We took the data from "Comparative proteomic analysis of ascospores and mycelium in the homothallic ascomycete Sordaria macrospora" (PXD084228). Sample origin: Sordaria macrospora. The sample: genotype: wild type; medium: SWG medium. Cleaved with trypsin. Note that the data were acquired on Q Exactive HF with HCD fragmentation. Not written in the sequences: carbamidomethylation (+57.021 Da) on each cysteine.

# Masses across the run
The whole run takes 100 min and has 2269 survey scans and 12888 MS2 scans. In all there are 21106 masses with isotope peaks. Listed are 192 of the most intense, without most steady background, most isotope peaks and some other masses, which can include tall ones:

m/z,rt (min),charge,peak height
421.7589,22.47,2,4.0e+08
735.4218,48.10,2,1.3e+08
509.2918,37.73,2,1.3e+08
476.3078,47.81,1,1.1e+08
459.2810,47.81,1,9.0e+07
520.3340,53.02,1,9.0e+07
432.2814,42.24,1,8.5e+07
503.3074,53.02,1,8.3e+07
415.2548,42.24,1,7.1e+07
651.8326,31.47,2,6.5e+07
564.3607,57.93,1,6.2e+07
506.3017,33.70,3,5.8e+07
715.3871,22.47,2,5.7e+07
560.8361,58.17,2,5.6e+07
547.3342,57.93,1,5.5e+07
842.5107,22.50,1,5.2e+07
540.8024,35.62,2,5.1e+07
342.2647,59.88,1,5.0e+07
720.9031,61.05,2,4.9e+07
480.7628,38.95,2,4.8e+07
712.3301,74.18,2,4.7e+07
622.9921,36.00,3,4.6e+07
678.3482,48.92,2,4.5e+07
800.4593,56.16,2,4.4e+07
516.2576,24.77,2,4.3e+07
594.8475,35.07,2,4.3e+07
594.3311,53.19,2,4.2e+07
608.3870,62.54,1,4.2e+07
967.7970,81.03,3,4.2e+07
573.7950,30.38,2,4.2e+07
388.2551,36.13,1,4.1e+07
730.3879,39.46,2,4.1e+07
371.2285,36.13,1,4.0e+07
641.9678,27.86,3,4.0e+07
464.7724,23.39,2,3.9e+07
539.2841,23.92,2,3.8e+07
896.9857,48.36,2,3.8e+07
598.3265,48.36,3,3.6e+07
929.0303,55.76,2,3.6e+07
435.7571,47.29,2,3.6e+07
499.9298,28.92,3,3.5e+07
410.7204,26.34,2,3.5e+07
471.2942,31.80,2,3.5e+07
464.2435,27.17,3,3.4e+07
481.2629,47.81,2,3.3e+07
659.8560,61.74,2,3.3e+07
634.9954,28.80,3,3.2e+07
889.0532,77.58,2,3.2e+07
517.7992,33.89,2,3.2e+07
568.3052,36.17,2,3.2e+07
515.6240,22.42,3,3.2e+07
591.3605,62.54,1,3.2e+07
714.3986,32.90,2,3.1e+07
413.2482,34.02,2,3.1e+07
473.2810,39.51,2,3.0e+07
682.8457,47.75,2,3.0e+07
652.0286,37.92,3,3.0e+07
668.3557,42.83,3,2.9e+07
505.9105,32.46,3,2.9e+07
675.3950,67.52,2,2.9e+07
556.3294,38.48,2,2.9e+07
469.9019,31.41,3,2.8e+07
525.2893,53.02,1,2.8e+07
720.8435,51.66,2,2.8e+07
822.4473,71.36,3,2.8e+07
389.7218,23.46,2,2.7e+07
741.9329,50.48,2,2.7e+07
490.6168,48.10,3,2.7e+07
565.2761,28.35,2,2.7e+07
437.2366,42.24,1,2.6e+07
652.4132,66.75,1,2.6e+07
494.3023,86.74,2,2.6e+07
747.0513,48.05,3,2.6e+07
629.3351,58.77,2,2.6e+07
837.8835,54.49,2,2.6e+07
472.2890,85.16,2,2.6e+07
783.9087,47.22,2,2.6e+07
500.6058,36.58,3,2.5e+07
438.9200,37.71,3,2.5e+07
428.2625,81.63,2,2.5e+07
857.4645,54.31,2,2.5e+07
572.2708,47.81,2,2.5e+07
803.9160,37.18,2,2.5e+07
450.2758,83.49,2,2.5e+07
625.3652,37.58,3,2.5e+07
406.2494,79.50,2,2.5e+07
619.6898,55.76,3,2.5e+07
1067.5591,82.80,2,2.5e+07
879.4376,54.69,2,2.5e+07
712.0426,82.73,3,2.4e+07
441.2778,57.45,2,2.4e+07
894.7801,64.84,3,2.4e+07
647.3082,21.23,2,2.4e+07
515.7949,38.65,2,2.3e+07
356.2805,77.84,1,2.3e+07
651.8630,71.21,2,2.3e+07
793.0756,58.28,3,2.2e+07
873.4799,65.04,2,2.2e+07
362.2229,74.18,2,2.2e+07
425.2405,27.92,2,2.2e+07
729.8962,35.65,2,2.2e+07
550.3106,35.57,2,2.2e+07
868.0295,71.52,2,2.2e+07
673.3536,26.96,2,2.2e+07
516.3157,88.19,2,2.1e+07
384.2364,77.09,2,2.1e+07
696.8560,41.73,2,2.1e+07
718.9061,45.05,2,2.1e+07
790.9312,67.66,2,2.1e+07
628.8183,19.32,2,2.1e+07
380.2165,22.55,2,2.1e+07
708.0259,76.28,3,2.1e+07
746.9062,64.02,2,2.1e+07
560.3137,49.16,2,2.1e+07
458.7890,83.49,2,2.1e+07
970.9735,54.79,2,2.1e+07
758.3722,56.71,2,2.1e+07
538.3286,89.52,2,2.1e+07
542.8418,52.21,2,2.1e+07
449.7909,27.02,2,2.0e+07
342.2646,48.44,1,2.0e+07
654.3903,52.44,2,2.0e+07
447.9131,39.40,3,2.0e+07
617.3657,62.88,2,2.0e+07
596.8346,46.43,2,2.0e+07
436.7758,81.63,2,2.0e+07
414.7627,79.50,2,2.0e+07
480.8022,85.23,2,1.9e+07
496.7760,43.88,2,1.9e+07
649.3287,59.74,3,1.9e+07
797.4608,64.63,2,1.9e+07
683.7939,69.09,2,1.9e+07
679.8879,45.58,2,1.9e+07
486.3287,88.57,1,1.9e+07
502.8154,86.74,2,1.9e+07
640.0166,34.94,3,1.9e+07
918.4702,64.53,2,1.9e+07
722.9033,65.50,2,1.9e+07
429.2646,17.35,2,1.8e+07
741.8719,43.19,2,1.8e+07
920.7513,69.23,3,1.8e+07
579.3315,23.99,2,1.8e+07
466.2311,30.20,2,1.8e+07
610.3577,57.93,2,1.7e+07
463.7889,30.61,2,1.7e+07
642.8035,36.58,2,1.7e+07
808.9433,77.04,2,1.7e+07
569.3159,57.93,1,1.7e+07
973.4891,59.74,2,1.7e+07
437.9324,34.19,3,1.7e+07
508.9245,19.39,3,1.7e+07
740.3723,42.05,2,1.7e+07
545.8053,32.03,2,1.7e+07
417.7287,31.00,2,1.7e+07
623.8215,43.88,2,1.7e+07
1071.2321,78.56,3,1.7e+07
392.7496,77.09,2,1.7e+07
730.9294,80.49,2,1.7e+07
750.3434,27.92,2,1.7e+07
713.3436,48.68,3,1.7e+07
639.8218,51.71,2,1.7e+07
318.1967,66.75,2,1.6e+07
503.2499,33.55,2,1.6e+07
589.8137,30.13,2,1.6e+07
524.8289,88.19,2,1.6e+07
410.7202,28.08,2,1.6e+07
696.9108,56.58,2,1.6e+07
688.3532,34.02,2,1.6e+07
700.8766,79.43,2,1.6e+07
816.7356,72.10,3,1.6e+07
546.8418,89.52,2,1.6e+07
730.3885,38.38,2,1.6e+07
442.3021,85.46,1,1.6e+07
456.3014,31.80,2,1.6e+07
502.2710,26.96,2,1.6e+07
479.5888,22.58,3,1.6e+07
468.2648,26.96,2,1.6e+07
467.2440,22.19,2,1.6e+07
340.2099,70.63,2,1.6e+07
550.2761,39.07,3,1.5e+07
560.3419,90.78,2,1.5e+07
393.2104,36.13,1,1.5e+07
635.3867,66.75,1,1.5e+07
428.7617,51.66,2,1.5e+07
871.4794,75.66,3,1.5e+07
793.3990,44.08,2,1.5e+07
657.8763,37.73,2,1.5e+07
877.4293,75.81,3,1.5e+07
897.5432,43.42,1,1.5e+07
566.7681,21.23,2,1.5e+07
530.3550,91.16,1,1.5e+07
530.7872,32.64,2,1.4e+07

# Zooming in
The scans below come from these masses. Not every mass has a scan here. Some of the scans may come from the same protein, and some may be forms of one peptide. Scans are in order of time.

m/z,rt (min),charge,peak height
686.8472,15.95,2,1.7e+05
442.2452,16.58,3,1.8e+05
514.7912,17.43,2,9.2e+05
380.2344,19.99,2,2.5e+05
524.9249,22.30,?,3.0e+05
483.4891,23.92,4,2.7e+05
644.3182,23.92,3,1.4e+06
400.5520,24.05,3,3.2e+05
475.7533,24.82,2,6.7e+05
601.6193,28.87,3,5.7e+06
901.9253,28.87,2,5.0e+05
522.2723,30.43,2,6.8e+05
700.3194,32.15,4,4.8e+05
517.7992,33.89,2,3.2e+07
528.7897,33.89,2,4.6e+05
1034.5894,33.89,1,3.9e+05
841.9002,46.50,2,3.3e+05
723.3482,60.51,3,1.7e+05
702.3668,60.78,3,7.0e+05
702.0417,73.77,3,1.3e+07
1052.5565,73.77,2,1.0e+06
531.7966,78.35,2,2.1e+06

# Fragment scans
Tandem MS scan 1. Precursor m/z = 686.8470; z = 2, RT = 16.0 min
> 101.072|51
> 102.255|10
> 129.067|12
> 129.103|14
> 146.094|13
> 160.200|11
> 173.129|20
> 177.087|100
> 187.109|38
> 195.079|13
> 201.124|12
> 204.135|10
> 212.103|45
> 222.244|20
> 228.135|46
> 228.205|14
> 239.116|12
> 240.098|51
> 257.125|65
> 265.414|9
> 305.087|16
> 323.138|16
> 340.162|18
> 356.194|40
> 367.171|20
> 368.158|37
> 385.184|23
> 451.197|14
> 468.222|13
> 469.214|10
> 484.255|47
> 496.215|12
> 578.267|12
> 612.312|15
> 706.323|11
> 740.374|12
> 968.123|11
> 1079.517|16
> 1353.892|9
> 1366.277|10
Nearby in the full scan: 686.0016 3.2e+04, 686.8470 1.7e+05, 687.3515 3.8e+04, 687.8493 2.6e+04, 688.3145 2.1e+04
Peptide call: LNQQQQQQTVSA
Chance of being right: 99%
From: Eukaryotic translation initiation factor 3 subunit I (TIF34, A0A8S9A240)
Matched peaks:
- imm(Q), 101.072
- y2, 177.087
- b2, 228.135
- b3, 356.194
- internal QQQ, 385.184
- b4, 484.255
- b5, 612.312
- b6, 740.374
- b9-H2O, 1079.517

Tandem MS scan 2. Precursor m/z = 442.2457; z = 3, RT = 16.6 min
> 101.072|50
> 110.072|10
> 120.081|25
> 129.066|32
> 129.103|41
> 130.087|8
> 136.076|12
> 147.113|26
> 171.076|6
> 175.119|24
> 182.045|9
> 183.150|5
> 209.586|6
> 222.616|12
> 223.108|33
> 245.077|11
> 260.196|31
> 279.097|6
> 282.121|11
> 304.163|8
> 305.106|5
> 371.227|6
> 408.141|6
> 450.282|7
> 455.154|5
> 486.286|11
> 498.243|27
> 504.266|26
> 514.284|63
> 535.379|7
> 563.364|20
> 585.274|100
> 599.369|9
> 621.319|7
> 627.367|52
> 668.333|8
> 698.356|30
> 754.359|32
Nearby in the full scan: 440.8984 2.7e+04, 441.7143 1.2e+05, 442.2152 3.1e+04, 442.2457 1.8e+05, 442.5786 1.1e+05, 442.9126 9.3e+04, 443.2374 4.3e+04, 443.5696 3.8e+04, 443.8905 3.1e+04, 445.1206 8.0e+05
Peptide call: M[Oxidation]RPILLSGHER
Chance of being right: 99%
From: Eukaryotic translation initiation factor 3 subunit I (TIF34, A0A8S9A240)
Matched peaks:
- imm(H), 110.072
- y1, 175.119
- internal SGH, 282.121
- y2, 304.163
- internal LLSG, 371.227
- b4-CH4SO, 450.282
- a4, 486.286
- y4, 498.243
- b4, 514.284
- y5, 585.274
- a5, 599.369
- b5, 627.367
- y6, 698.356

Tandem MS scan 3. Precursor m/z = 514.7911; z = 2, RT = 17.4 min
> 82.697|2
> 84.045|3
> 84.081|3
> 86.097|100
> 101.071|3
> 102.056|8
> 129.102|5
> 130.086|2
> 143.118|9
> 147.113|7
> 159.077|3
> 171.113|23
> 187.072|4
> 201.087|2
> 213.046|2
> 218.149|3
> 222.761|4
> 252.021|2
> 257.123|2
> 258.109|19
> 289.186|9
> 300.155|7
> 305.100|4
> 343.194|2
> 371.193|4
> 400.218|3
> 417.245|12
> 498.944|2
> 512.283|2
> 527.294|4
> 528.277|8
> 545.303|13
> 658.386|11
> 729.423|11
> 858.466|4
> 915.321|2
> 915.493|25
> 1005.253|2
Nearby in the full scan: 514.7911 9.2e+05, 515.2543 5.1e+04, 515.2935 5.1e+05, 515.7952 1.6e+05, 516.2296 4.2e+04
Peptide call: IGEAIQQAAK
Chance of being right: 99%
From: fumarate hydratase (SMACR_05224, A0A8S8ZTA8)
Matched peaks:
- imm(E-H2O), 84.045
- imm(K-NH3), 84.081
- imm(L/I), 86.097
- imm(Q), 101.071
- imm(E), 102.056
- y1-H2O, 129.102
- y1-NH3, 130.086
- a2, 143.118
- y1, 147.113
- internal GE-CO, 159.077
- b2, 171.113
- internal GE, 187.072
- internal EA, 201.087
- y2, 218.149
- internal QQ, 257.123
- internal GEA, 258.109
- y3, 289.186
- b3, 300.155
- a4, 343.194
- b4, 371.193
- y4-NH3, 400.218
- y4, 417.245
- y5-NH3, 528.277
- y5, 545.303
- y6, 658.386
- y7, 729.423
- y8, 858.466
- y9, 915.493

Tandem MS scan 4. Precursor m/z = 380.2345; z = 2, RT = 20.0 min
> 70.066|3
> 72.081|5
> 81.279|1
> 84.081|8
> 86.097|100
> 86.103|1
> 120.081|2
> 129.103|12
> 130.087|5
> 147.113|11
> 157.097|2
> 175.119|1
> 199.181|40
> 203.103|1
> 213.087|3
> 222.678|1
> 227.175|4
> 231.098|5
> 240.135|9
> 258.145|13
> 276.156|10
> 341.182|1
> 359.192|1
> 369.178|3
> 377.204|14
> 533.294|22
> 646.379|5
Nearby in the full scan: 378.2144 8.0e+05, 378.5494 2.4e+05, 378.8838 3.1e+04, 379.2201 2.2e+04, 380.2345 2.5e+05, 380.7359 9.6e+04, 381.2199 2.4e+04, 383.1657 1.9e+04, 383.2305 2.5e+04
Peptide call: LLGVTEK
Chance of being right: 99%
From: Eukaryotic translation initiation factor 3 subunit I (TIF34, A0A8S9A240)
Matched peaks:
- imm(V), 72.081
- imm(K-NH3), 84.081
- imm(L/I), 86.097
- y1-H2O, 129.103
- y1-NH3, 130.087
- y1, 147.113
- internal GV, 157.097
- a2, 199.181
- internal TE-CO, 203.103
- internal TE-H2O, 213.087
- b2, 227.175
- internal TE, 231.098
- y2-H2O, 258.145
- y2, 276.156
- y3-H2O, 359.192
- y3, 377.204
- y5, 533.294
- y6, 646.379

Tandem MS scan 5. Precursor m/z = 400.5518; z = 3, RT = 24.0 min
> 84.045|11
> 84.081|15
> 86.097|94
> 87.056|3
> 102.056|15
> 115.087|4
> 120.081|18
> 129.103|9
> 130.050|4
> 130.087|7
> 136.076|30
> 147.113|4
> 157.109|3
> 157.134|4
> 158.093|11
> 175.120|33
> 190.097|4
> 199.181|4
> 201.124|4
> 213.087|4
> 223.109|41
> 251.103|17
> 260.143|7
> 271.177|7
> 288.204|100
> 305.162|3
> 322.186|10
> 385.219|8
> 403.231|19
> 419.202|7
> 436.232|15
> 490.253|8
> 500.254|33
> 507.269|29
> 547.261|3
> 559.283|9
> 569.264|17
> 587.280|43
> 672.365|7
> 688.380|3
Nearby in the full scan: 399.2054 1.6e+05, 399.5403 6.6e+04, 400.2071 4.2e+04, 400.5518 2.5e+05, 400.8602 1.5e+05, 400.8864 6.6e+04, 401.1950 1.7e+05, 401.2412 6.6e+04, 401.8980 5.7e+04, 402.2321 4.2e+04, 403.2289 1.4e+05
Peptide call: RVEDSLPDLR
Chance of being right: 99%
From: fumarate hydratase (SMACR_05224, A0A8S8ZTA8)
Matched peaks:
- imm(E-H2O), 84.045
- imm(L/I), 86.097
- imm(E), 102.056
- y1-H2O, 157.109
- y1-NH3, 158.093
- y1, 175.120
- internal SL, 201.124
- internal PD, 213.087
- y2-NH3, 271.177
- y2, 288.204
- b3, 385.219
- y3, 403.231
- a5, 559.283
- b5-H2O, 569.264
- b5, 587.280

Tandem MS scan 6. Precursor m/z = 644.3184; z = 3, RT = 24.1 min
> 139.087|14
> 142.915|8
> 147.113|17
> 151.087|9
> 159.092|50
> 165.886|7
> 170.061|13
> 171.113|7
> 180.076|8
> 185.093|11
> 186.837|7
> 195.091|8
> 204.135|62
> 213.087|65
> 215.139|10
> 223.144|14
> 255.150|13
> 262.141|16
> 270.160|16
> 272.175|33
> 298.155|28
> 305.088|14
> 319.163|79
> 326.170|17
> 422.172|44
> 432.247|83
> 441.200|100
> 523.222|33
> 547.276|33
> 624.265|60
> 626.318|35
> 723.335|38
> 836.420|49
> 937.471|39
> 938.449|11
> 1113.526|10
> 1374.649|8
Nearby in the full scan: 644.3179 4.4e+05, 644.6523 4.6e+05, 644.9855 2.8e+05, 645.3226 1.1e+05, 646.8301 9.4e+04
Peptide call: KWLEDQGHTLVTTCDK
Chance of being right: 99%
From: Formate dehydrogenase (SMACR_02657, A0A8S9A2M9)
Matched peaks:
- y1, 147.113
- imm(W), 159.092
- y2, 262.141
- b2-NH3, 298.155
- y3, 422.172
- y4, 523.222
- y5, 624.265
- y6, 723.335
- y7, 836.420
- y8, 937.471
- y10-H2O, 1113.526
- y12, 1374.649

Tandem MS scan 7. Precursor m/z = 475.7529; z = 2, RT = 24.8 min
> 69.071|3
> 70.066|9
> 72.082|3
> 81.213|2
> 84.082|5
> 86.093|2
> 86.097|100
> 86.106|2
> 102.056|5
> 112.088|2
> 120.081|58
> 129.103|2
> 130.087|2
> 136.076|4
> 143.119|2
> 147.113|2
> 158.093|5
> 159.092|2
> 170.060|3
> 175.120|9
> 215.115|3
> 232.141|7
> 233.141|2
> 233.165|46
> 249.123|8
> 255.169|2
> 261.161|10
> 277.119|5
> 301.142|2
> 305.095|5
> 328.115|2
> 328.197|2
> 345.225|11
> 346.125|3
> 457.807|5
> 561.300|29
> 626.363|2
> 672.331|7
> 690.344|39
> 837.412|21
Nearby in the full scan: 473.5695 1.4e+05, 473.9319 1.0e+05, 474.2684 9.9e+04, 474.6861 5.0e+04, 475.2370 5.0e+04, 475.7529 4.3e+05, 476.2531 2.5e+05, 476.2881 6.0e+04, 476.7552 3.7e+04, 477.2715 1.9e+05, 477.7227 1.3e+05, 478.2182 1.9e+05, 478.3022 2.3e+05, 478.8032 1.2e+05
Peptide call: IFESEIGR
Chance of being right: 99%
From: Eukaryotic translation initiation factor 3 subunit I (TIF34, A0A8S9A240)
Matched peaks:
- imm(L/I), 86.097
- imm(E), 102.056
- imm(R-NH3), 112.088
- imm(F), 120.081
- y1-NH3, 158.093
- y1, 175.120
- y2-NH3, 215.115
- y2, 232.141
- a2, 233.165
- internal FE-CO, 249.123
- b2, 261.161
- internal FE, 277.119
- internal ESE-H2O, 328.115
- y3-NH3, 328.197
- y3, 345.225
- internal ESE, 346.125
- y5, 561.300
- y6-H2O, 672.331
- y6, 690.344
- y7, 837.412

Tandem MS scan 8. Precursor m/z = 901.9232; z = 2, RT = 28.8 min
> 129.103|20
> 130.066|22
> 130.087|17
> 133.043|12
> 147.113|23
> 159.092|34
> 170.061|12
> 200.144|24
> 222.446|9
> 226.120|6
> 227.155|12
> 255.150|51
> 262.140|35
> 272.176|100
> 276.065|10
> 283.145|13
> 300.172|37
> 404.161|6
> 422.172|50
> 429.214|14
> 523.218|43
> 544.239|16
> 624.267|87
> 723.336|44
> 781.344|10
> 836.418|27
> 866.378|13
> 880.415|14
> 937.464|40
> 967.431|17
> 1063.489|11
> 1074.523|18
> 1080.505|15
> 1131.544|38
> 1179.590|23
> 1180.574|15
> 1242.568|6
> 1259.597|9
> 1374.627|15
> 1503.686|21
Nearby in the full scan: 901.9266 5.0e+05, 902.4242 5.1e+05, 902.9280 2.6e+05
Relative to scan 6, this peptide measures about 128.10 Da lighter. Shared peaks include scan 6's y2, y3, y4, y5, y6, y7, y8 and y12.
Peptide call: WLEDQGHTLVTTCDK
Chance of being right: 99%
From: Formate dehydrogenase (SMACR_02657, A0A8S9A2M9)
Matched peaks:
- y1-H2O, 129.103
- y1-NH3, 130.087
- imm(C(cam)), 133.043
- y1, 147.113
- imm(W), 159.092
- y2, 262.140
- a2, 272.176
- internal CD, 276.065
- b2, 300.172
- y3-H2O, 404.161
- y3, 422.172
- b3, 429.214
- y4, 523.218
- b4, 544.239
- y5, 624.267
- y6, 723.336
- y7, 836.418
- b7, 866.378
- y8, 937.464
- b8, 967.431
- b9-NH3, 1063.489
- y9, 1074.523
- b9, 1080.505
- y10, 1131.544
- b10, 1179.590
- y11-NH3, 1242.568
- y11, 1259.597
- y12, 1374.627
- y13, 1503.686

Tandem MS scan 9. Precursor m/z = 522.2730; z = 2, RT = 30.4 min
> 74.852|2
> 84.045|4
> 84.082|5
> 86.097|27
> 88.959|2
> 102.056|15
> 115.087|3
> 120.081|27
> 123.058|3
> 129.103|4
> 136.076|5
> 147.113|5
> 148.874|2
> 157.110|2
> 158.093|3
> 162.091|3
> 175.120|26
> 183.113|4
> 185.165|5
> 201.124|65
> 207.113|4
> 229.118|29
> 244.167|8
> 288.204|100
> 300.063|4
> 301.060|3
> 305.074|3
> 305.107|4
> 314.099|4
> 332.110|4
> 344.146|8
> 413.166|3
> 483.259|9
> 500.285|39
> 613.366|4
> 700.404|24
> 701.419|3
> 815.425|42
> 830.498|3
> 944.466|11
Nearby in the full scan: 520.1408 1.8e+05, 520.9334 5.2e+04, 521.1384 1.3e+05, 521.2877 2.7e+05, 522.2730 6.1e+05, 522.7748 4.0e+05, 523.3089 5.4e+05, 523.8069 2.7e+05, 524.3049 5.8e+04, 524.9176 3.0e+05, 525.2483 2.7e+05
Compared with scan 5, this peptide measures about 156.10 Da lighter. Shared peaks include scan 5's y1 and y2. Shifted by that mass: that scan's b3 to 229.118 (b2 here).
Peptide call: VEDSLPDLR
Chance of being right: 99%
From: fumarate hydratase (SMACR_05224, A0A8S8ZTA8)
Matched peaks:
- imm(E-H2O), 84.045
- imm(L/I), 86.097
- imm(E), 102.056
- y1-H2O, 157.110
- y1-NH3, 158.093
- y1, 175.120
- a2, 201.124
- b2, 229.118
- y2, 288.204
- internal EDS-H2O, 314.099
- internal EDS, 332.110
- b3, 344.146
- b4-H2O, 413.166
- y4-NH3, 483.259
- y4, 500.285
- y5, 613.366
- y6, 700.404
- y7, 815.425
- y8, 944.466

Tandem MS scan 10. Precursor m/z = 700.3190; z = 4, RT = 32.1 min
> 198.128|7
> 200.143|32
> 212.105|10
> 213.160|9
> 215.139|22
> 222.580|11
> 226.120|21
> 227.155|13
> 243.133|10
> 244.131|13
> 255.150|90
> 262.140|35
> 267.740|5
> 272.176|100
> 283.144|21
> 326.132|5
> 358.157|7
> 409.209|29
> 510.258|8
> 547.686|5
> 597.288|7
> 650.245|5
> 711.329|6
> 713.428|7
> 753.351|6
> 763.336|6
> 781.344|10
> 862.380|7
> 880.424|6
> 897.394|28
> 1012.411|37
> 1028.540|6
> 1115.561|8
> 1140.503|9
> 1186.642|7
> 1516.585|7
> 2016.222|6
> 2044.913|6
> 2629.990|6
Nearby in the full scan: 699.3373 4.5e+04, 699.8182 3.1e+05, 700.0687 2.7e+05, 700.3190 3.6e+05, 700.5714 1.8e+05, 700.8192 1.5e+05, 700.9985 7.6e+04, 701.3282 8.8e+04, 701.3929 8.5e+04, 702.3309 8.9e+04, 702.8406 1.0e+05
Peptide call: WLEDQGHTLVTTCDKDGENSTFDK picked at isotope +2
Chance of being right: 85%
From: Formate dehydrogenase (SMACR_02657, A0A8S9A2M9)
Matched peaks:
- internal LV, 213.160
- internal TL, 215.139
- internal LE, 243.133
- y2-H2O, 244.131
- y2, 262.140
- a2, 272.176
- y3, 409.209
- y4, 510.258
- y5, 597.288
- y6, 711.329
- y8, 897.394
- y9, 1012.411
- y10, 1140.503

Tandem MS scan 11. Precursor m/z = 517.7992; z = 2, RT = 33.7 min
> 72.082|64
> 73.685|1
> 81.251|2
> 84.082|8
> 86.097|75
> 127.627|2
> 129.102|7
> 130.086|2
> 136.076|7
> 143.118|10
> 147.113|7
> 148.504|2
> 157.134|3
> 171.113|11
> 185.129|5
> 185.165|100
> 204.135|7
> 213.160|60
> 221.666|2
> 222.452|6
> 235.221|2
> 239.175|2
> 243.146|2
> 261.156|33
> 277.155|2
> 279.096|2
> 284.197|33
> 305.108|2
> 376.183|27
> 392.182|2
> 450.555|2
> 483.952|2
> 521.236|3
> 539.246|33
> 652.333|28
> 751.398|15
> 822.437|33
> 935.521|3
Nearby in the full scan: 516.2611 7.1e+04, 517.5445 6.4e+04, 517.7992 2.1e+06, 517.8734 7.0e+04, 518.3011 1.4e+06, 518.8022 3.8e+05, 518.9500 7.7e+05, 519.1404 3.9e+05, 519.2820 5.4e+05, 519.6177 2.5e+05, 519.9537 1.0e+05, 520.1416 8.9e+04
Peptide call: VLAVLYDGGK
Chance of being right: 99%
From: Formate dehydrogenase (SMACR_02657, A0A8S9A2M9)
Matched peaks:
- imm(V), 72.082
- imm(K-NH3), 84.082
- imm(L/I), 86.097
- y1-H2O, 129.102
- y1-NH3, 130.086
- imm(Y), 136.076
- internal AV-CO, 143.118
- y1, 147.113
- internal LA-CO, 157.134
- internal AV, 171.113
- internal LA, 185.129
- a2, 185.165
- y2, 204.135
- b2, 213.160
- y3-H2O, 243.146
- y3, 261.156
- internal LY, 277.155
- internal YD, 279.096
- b3, 284.197
- y4, 376.183
- internal LYD, 392.182
- y5-H2O, 521.236
- y5, 539.246
- y6, 652.333
- y7, 751.398
- y8, 822.437
- y9, 935.521

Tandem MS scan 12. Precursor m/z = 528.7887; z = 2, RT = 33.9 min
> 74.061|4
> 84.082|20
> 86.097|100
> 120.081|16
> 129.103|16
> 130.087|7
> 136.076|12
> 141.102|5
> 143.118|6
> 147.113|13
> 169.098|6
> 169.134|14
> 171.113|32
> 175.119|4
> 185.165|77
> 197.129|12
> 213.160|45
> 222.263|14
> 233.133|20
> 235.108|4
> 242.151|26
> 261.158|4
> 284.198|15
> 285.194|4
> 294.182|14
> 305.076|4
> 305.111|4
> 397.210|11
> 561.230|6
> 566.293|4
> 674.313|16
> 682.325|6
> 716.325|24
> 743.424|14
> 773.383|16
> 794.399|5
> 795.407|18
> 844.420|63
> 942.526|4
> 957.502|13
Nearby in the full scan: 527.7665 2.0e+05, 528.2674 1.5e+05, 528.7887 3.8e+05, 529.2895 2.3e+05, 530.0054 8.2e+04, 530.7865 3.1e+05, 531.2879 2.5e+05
Relative to scan 11, the neutral mass is about 21.98 Da heavier. Shared peaks include that scan's b2, b3, y1 and y3. Moved by the same mass: that scan's y5 to 561.230, y6 to 674.313, y7 to 773.383, y8 to 844.420, y9 to 957.502.
Peptide call: VLAVLYDGGK plus a sodium ion in place of a proton (+21.982 Da), site not determined
Chance of being right: 90%
From: Formate dehydrogenase (SMACR_02657, A0A8S9A2M9)
Matched peaks:
- imm(K-NH3), 84.082
- imm(L/I), 86.097
- y1-H2O, 129.103
- y1-NH3, 130.087
- imm(Y), 136.076
- internal AV-CO, 143.118
- y1, 147.113
- internal AV, 171.113
- a2, 185.165
- b2, 213.160
- y3, 261.158
- b3, 284.198
- y5, 561.230
- y6, 674.313
- y7, 773.383
- y8, 844.420
- y9, 957.502

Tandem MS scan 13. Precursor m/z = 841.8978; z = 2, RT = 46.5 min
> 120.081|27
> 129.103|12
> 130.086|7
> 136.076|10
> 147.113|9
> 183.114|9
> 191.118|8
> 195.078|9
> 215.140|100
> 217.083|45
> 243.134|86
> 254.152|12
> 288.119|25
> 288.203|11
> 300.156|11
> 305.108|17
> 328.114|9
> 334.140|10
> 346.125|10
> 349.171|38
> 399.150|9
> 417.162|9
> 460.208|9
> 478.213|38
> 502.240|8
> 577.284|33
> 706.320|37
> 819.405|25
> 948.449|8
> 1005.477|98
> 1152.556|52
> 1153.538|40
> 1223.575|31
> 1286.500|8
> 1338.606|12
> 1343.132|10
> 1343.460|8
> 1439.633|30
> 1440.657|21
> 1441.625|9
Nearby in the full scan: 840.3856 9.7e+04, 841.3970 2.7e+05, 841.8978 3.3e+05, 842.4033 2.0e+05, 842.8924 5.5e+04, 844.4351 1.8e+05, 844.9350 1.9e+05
Peptide call: IETDAFGEIEVESDK picked at isotope +1
Chance of being right: 99%
From: fumarate hydratase (SMACR_05224, A0A8S8ZTA8)
Matched peaks:
- imm(F), 120.081
- y1-H2O, 129.103
- y1-NH3, 130.086
- y1, 147.113
- a2, 215.140
- internal TD, 217.083
- b2, 243.134
- internal TDA, 288.119
- internal GEI, 300.156
- internal ETD-H2O, 328.114
- internal DAF, 334.140
- internal ETD, 346.125
- y3, 349.171
- internal ETDA, 417.162
- y4-H2O, 460.208
- y4, 478.213
- y5, 577.284
- y6, 706.320
- y7, 819.405
- y8, 948.449
- y9, 1005.477
- y10, 1152.556
- y11, 1223.575
- y12, 1338.606
- y13, 1439.633

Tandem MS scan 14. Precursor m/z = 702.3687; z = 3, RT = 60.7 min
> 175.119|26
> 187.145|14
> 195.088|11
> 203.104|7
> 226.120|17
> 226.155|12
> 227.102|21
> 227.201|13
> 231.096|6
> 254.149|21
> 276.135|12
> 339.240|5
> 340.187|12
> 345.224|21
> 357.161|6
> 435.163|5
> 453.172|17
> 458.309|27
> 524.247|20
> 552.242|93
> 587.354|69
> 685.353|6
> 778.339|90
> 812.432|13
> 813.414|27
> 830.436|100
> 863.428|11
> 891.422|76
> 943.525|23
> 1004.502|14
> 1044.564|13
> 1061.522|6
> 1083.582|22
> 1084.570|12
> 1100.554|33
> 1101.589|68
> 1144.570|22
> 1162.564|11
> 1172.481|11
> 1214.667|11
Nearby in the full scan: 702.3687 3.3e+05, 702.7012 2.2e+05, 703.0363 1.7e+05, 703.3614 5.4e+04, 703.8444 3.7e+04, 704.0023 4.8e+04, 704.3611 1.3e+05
Peptide call: HGEEVPELLGTIQN[Deamidated]ELGIR
Chance of being right: 99%
From: Formate dehydrogenase (SMACR_02657, A0A8S9A2M9)
Matched peaks:
- y1, 175.119
- b2, 195.088
- internal PE, 227.102
- internal PEL, 340.187
- y3, 345.224
- b4-H2O, 435.163
- b4, 453.172
- y4, 458.309
- a5, 524.247
- b5, 552.242
- y5, 587.354
- y6-NH3, 685.353
- b7, 778.339
- y7-H2O, 812.432
- y7-NH3, 813.414
- y7, 830.436
- a8, 863.428
- b8, 891.422
- y8, 943.525
- b9, 1004.502
- y9, 1044.564
- b10, 1061.522
- y10-H2O, 1083.582
- y10-NH3, 1084.570
- y10, 1101.589
- b11-H2O, 1144.570
- b11, 1162.564
- y11, 1214.667

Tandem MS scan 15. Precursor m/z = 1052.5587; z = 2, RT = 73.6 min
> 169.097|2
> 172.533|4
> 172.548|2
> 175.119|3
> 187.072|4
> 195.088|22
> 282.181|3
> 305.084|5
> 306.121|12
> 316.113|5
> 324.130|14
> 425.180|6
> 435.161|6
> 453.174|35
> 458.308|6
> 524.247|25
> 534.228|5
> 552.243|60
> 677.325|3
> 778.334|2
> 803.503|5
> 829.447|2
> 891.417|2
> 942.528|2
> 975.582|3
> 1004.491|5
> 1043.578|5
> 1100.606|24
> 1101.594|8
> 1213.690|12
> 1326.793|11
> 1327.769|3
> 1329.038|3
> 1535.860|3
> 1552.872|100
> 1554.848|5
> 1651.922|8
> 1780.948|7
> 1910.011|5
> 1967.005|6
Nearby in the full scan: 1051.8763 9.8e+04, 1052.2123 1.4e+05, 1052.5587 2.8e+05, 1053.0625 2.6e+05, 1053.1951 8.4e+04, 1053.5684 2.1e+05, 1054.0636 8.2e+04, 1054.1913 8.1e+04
Compared with scan 14, the neutral mass is about 0.98 Da lighter. Shared peaks include that scan's b2, b4, b5, b7, b8, b9, y1 and y4. Moved by the same mass: scan 14's y7 to 829.447, y8 to 942.528, y9 to 1043.578, y10 to 1100.606, y11 to 1213.690.
Peptide call: HGEEVPELLGTIQNELGIR
Chance of being right: 99%
From: Formate dehydrogenase (SMACR_02657, A0A8S9A2M9)
Matched peaks:
- y1, 175.119
- internal GE, 187.072
- b2, 195.088
- b3-H2O, 306.121
- internal GEE, 316.113
- b3, 324.130
- a4, 425.180
- b4-H2O, 435.161
- b4, 453.174
- y4, 458.308
- a5, 524.247
- b5-H2O, 534.228
- b5, 552.243
- b7, 778.334
- y7, 829.447
- b8, 891.417
- y8, 942.528
- b9, 1004.491
- y9, 1043.578
- y10, 1100.606
- y11, 1213.690
- y12, 1326.793
- y14-NH3, 1535.860
- y14, 1552.872
- y15, 1651.922
- y16, 1780.948
- y17, 1910.011

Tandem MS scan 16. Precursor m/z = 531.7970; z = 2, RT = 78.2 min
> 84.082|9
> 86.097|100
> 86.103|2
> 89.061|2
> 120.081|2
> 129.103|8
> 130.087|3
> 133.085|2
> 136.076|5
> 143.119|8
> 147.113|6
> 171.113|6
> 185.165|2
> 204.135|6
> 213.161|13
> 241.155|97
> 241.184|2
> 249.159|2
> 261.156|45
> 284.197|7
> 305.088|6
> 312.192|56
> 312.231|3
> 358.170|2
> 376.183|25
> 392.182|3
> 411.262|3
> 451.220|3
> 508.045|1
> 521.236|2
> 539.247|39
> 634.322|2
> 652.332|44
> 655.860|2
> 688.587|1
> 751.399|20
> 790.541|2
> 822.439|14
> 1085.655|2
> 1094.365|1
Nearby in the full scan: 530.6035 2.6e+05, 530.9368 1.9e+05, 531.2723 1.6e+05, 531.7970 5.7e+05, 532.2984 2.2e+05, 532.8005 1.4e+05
Relative to scan 11, the neutral mass is about 28.00 Da heavier. Recurring here: scan 11's y1, y2, y3, y4, y5, y6, y7 and y8. Moved by the same mass: that scan's b2 to 241.155, b3 to 312.192.
Peptide call: [Formyl]-VLAVLYDGGK
Chance of being right: 90%
From: Formate dehydrogenase (SMACR_02657, A0A8S9A2M9)
Matched peaks:
- imm(K-NH3), 84.082
- imm(L/I), 86.097
- y1-H2O, 129.103
- y1-NH3, 130.087
- imm(Y), 136.076
- internal AV-CO, 143.119
- y1, 147.113
- internal AV, 171.113
- y2, 204.135
- a2, 213.161
- b2, 241.155
- y3, 261.156
- a3, 284.197
- b3, 312.192
- y4-H2O, 358.170
- y4, 376.183
- internal LYD, 392.182
- b4, 411.262
- y5-H2O, 521.236
- y5, 539.247
- y6-H2O, 634.322
- y6, 652.332
- y7, 751.399
- y8, 822.439

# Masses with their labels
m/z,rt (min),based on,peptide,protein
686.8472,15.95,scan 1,LNQQQQQQTVSA,TIF34
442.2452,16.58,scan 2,M[Oxidation]RPILLSGHER,TIF34
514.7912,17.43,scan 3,IGEAIQQAAK,fumarate hydratase (A0A8S8ZTA8)
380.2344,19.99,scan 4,LLGVTEK,TIF34
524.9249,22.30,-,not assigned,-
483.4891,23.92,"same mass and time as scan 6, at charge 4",KWLEDQGHTLVTTCDK,Formate dehydrogenase (A0A8S9A2M9)
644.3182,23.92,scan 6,KWLEDQGHTLVTTCDK,Formate dehydrogenase (A0A8S9A2M9)
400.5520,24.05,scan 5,RVEDSLPDLR,fumarate hydratase (A0A8S8ZTA8)
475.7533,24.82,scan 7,IFESEIGR,TIF34
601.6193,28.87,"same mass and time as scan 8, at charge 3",WLEDQGHTLVTTCDK,Formate dehydrogenase (A0A8S9A2M9)
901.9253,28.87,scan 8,WLEDQGHTLVTTCDK,Formate dehydrogenase (A0A8S9A2M9)
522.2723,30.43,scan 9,VEDSLPDLR,fumarate hydratase (A0A8S8ZTA8)
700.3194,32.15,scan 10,WLEDQGHTLVTTCDKDGENSTFDK picked at isotope +2,Formate dehydrogenase (A0A8S9A2M9)
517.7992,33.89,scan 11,VLAVLYDGGK,Formate dehydrogenase (A0A8S9A2M9)
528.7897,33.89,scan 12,"VLAVLYDGGK plus a sodium ion in place of a proton (+21.982 Da), site not determined",Formate dehydrogenase (A0A8S9A2M9)
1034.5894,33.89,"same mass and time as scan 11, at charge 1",VLAVLYDGGK,Formate dehydrogenase (A0A8S9A2M9)
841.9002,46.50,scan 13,IETDAFGEIEVESDK picked at isotope +1,fumarate hydratase (A0A8S8ZTA8)
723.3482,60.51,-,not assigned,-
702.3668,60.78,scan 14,HGEEVPELLGTIQN[Deamidated]ELGIR,Formate dehydrogenase (A0A8S9A2M9)
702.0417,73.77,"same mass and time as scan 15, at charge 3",HGEEVPELLGTIQNELGIR,Formate dehydrogenase (A0A8S9A2M9)
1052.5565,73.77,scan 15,HGEEVPELLGTIQNELGIR,Formate dehydrogenase (A0A8S9A2M9)
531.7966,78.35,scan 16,[Formyl]-VLAVLYDGGK,Formate dehydrogenase (A0A8S9A2M9)

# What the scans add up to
- Scans 1, 2, 4 and 7: 4 peptides of Eukaryotic translation initiation factor 3 subunit I (TIF34, A0A8S9A240). These scans cover residues 1-11, 108-114, 276-283 and 336-347 of its 347 residues.
- Scans 3, 5, 9 and 13: 4 peptides of fumarate hydratase (SMACR_05224, A0A8S8ZTA8). These scans cover residues 69-83, 133-142 and 280-289 of its 533 residues.
- Scans 6, 8, 10, 11, 12, 14, 15 and 16: 5 peptides of Formate dehydrogenase (SMACR_02657, A0A8S9A2M9). These scans cover residues 77-130 of its 450 residues.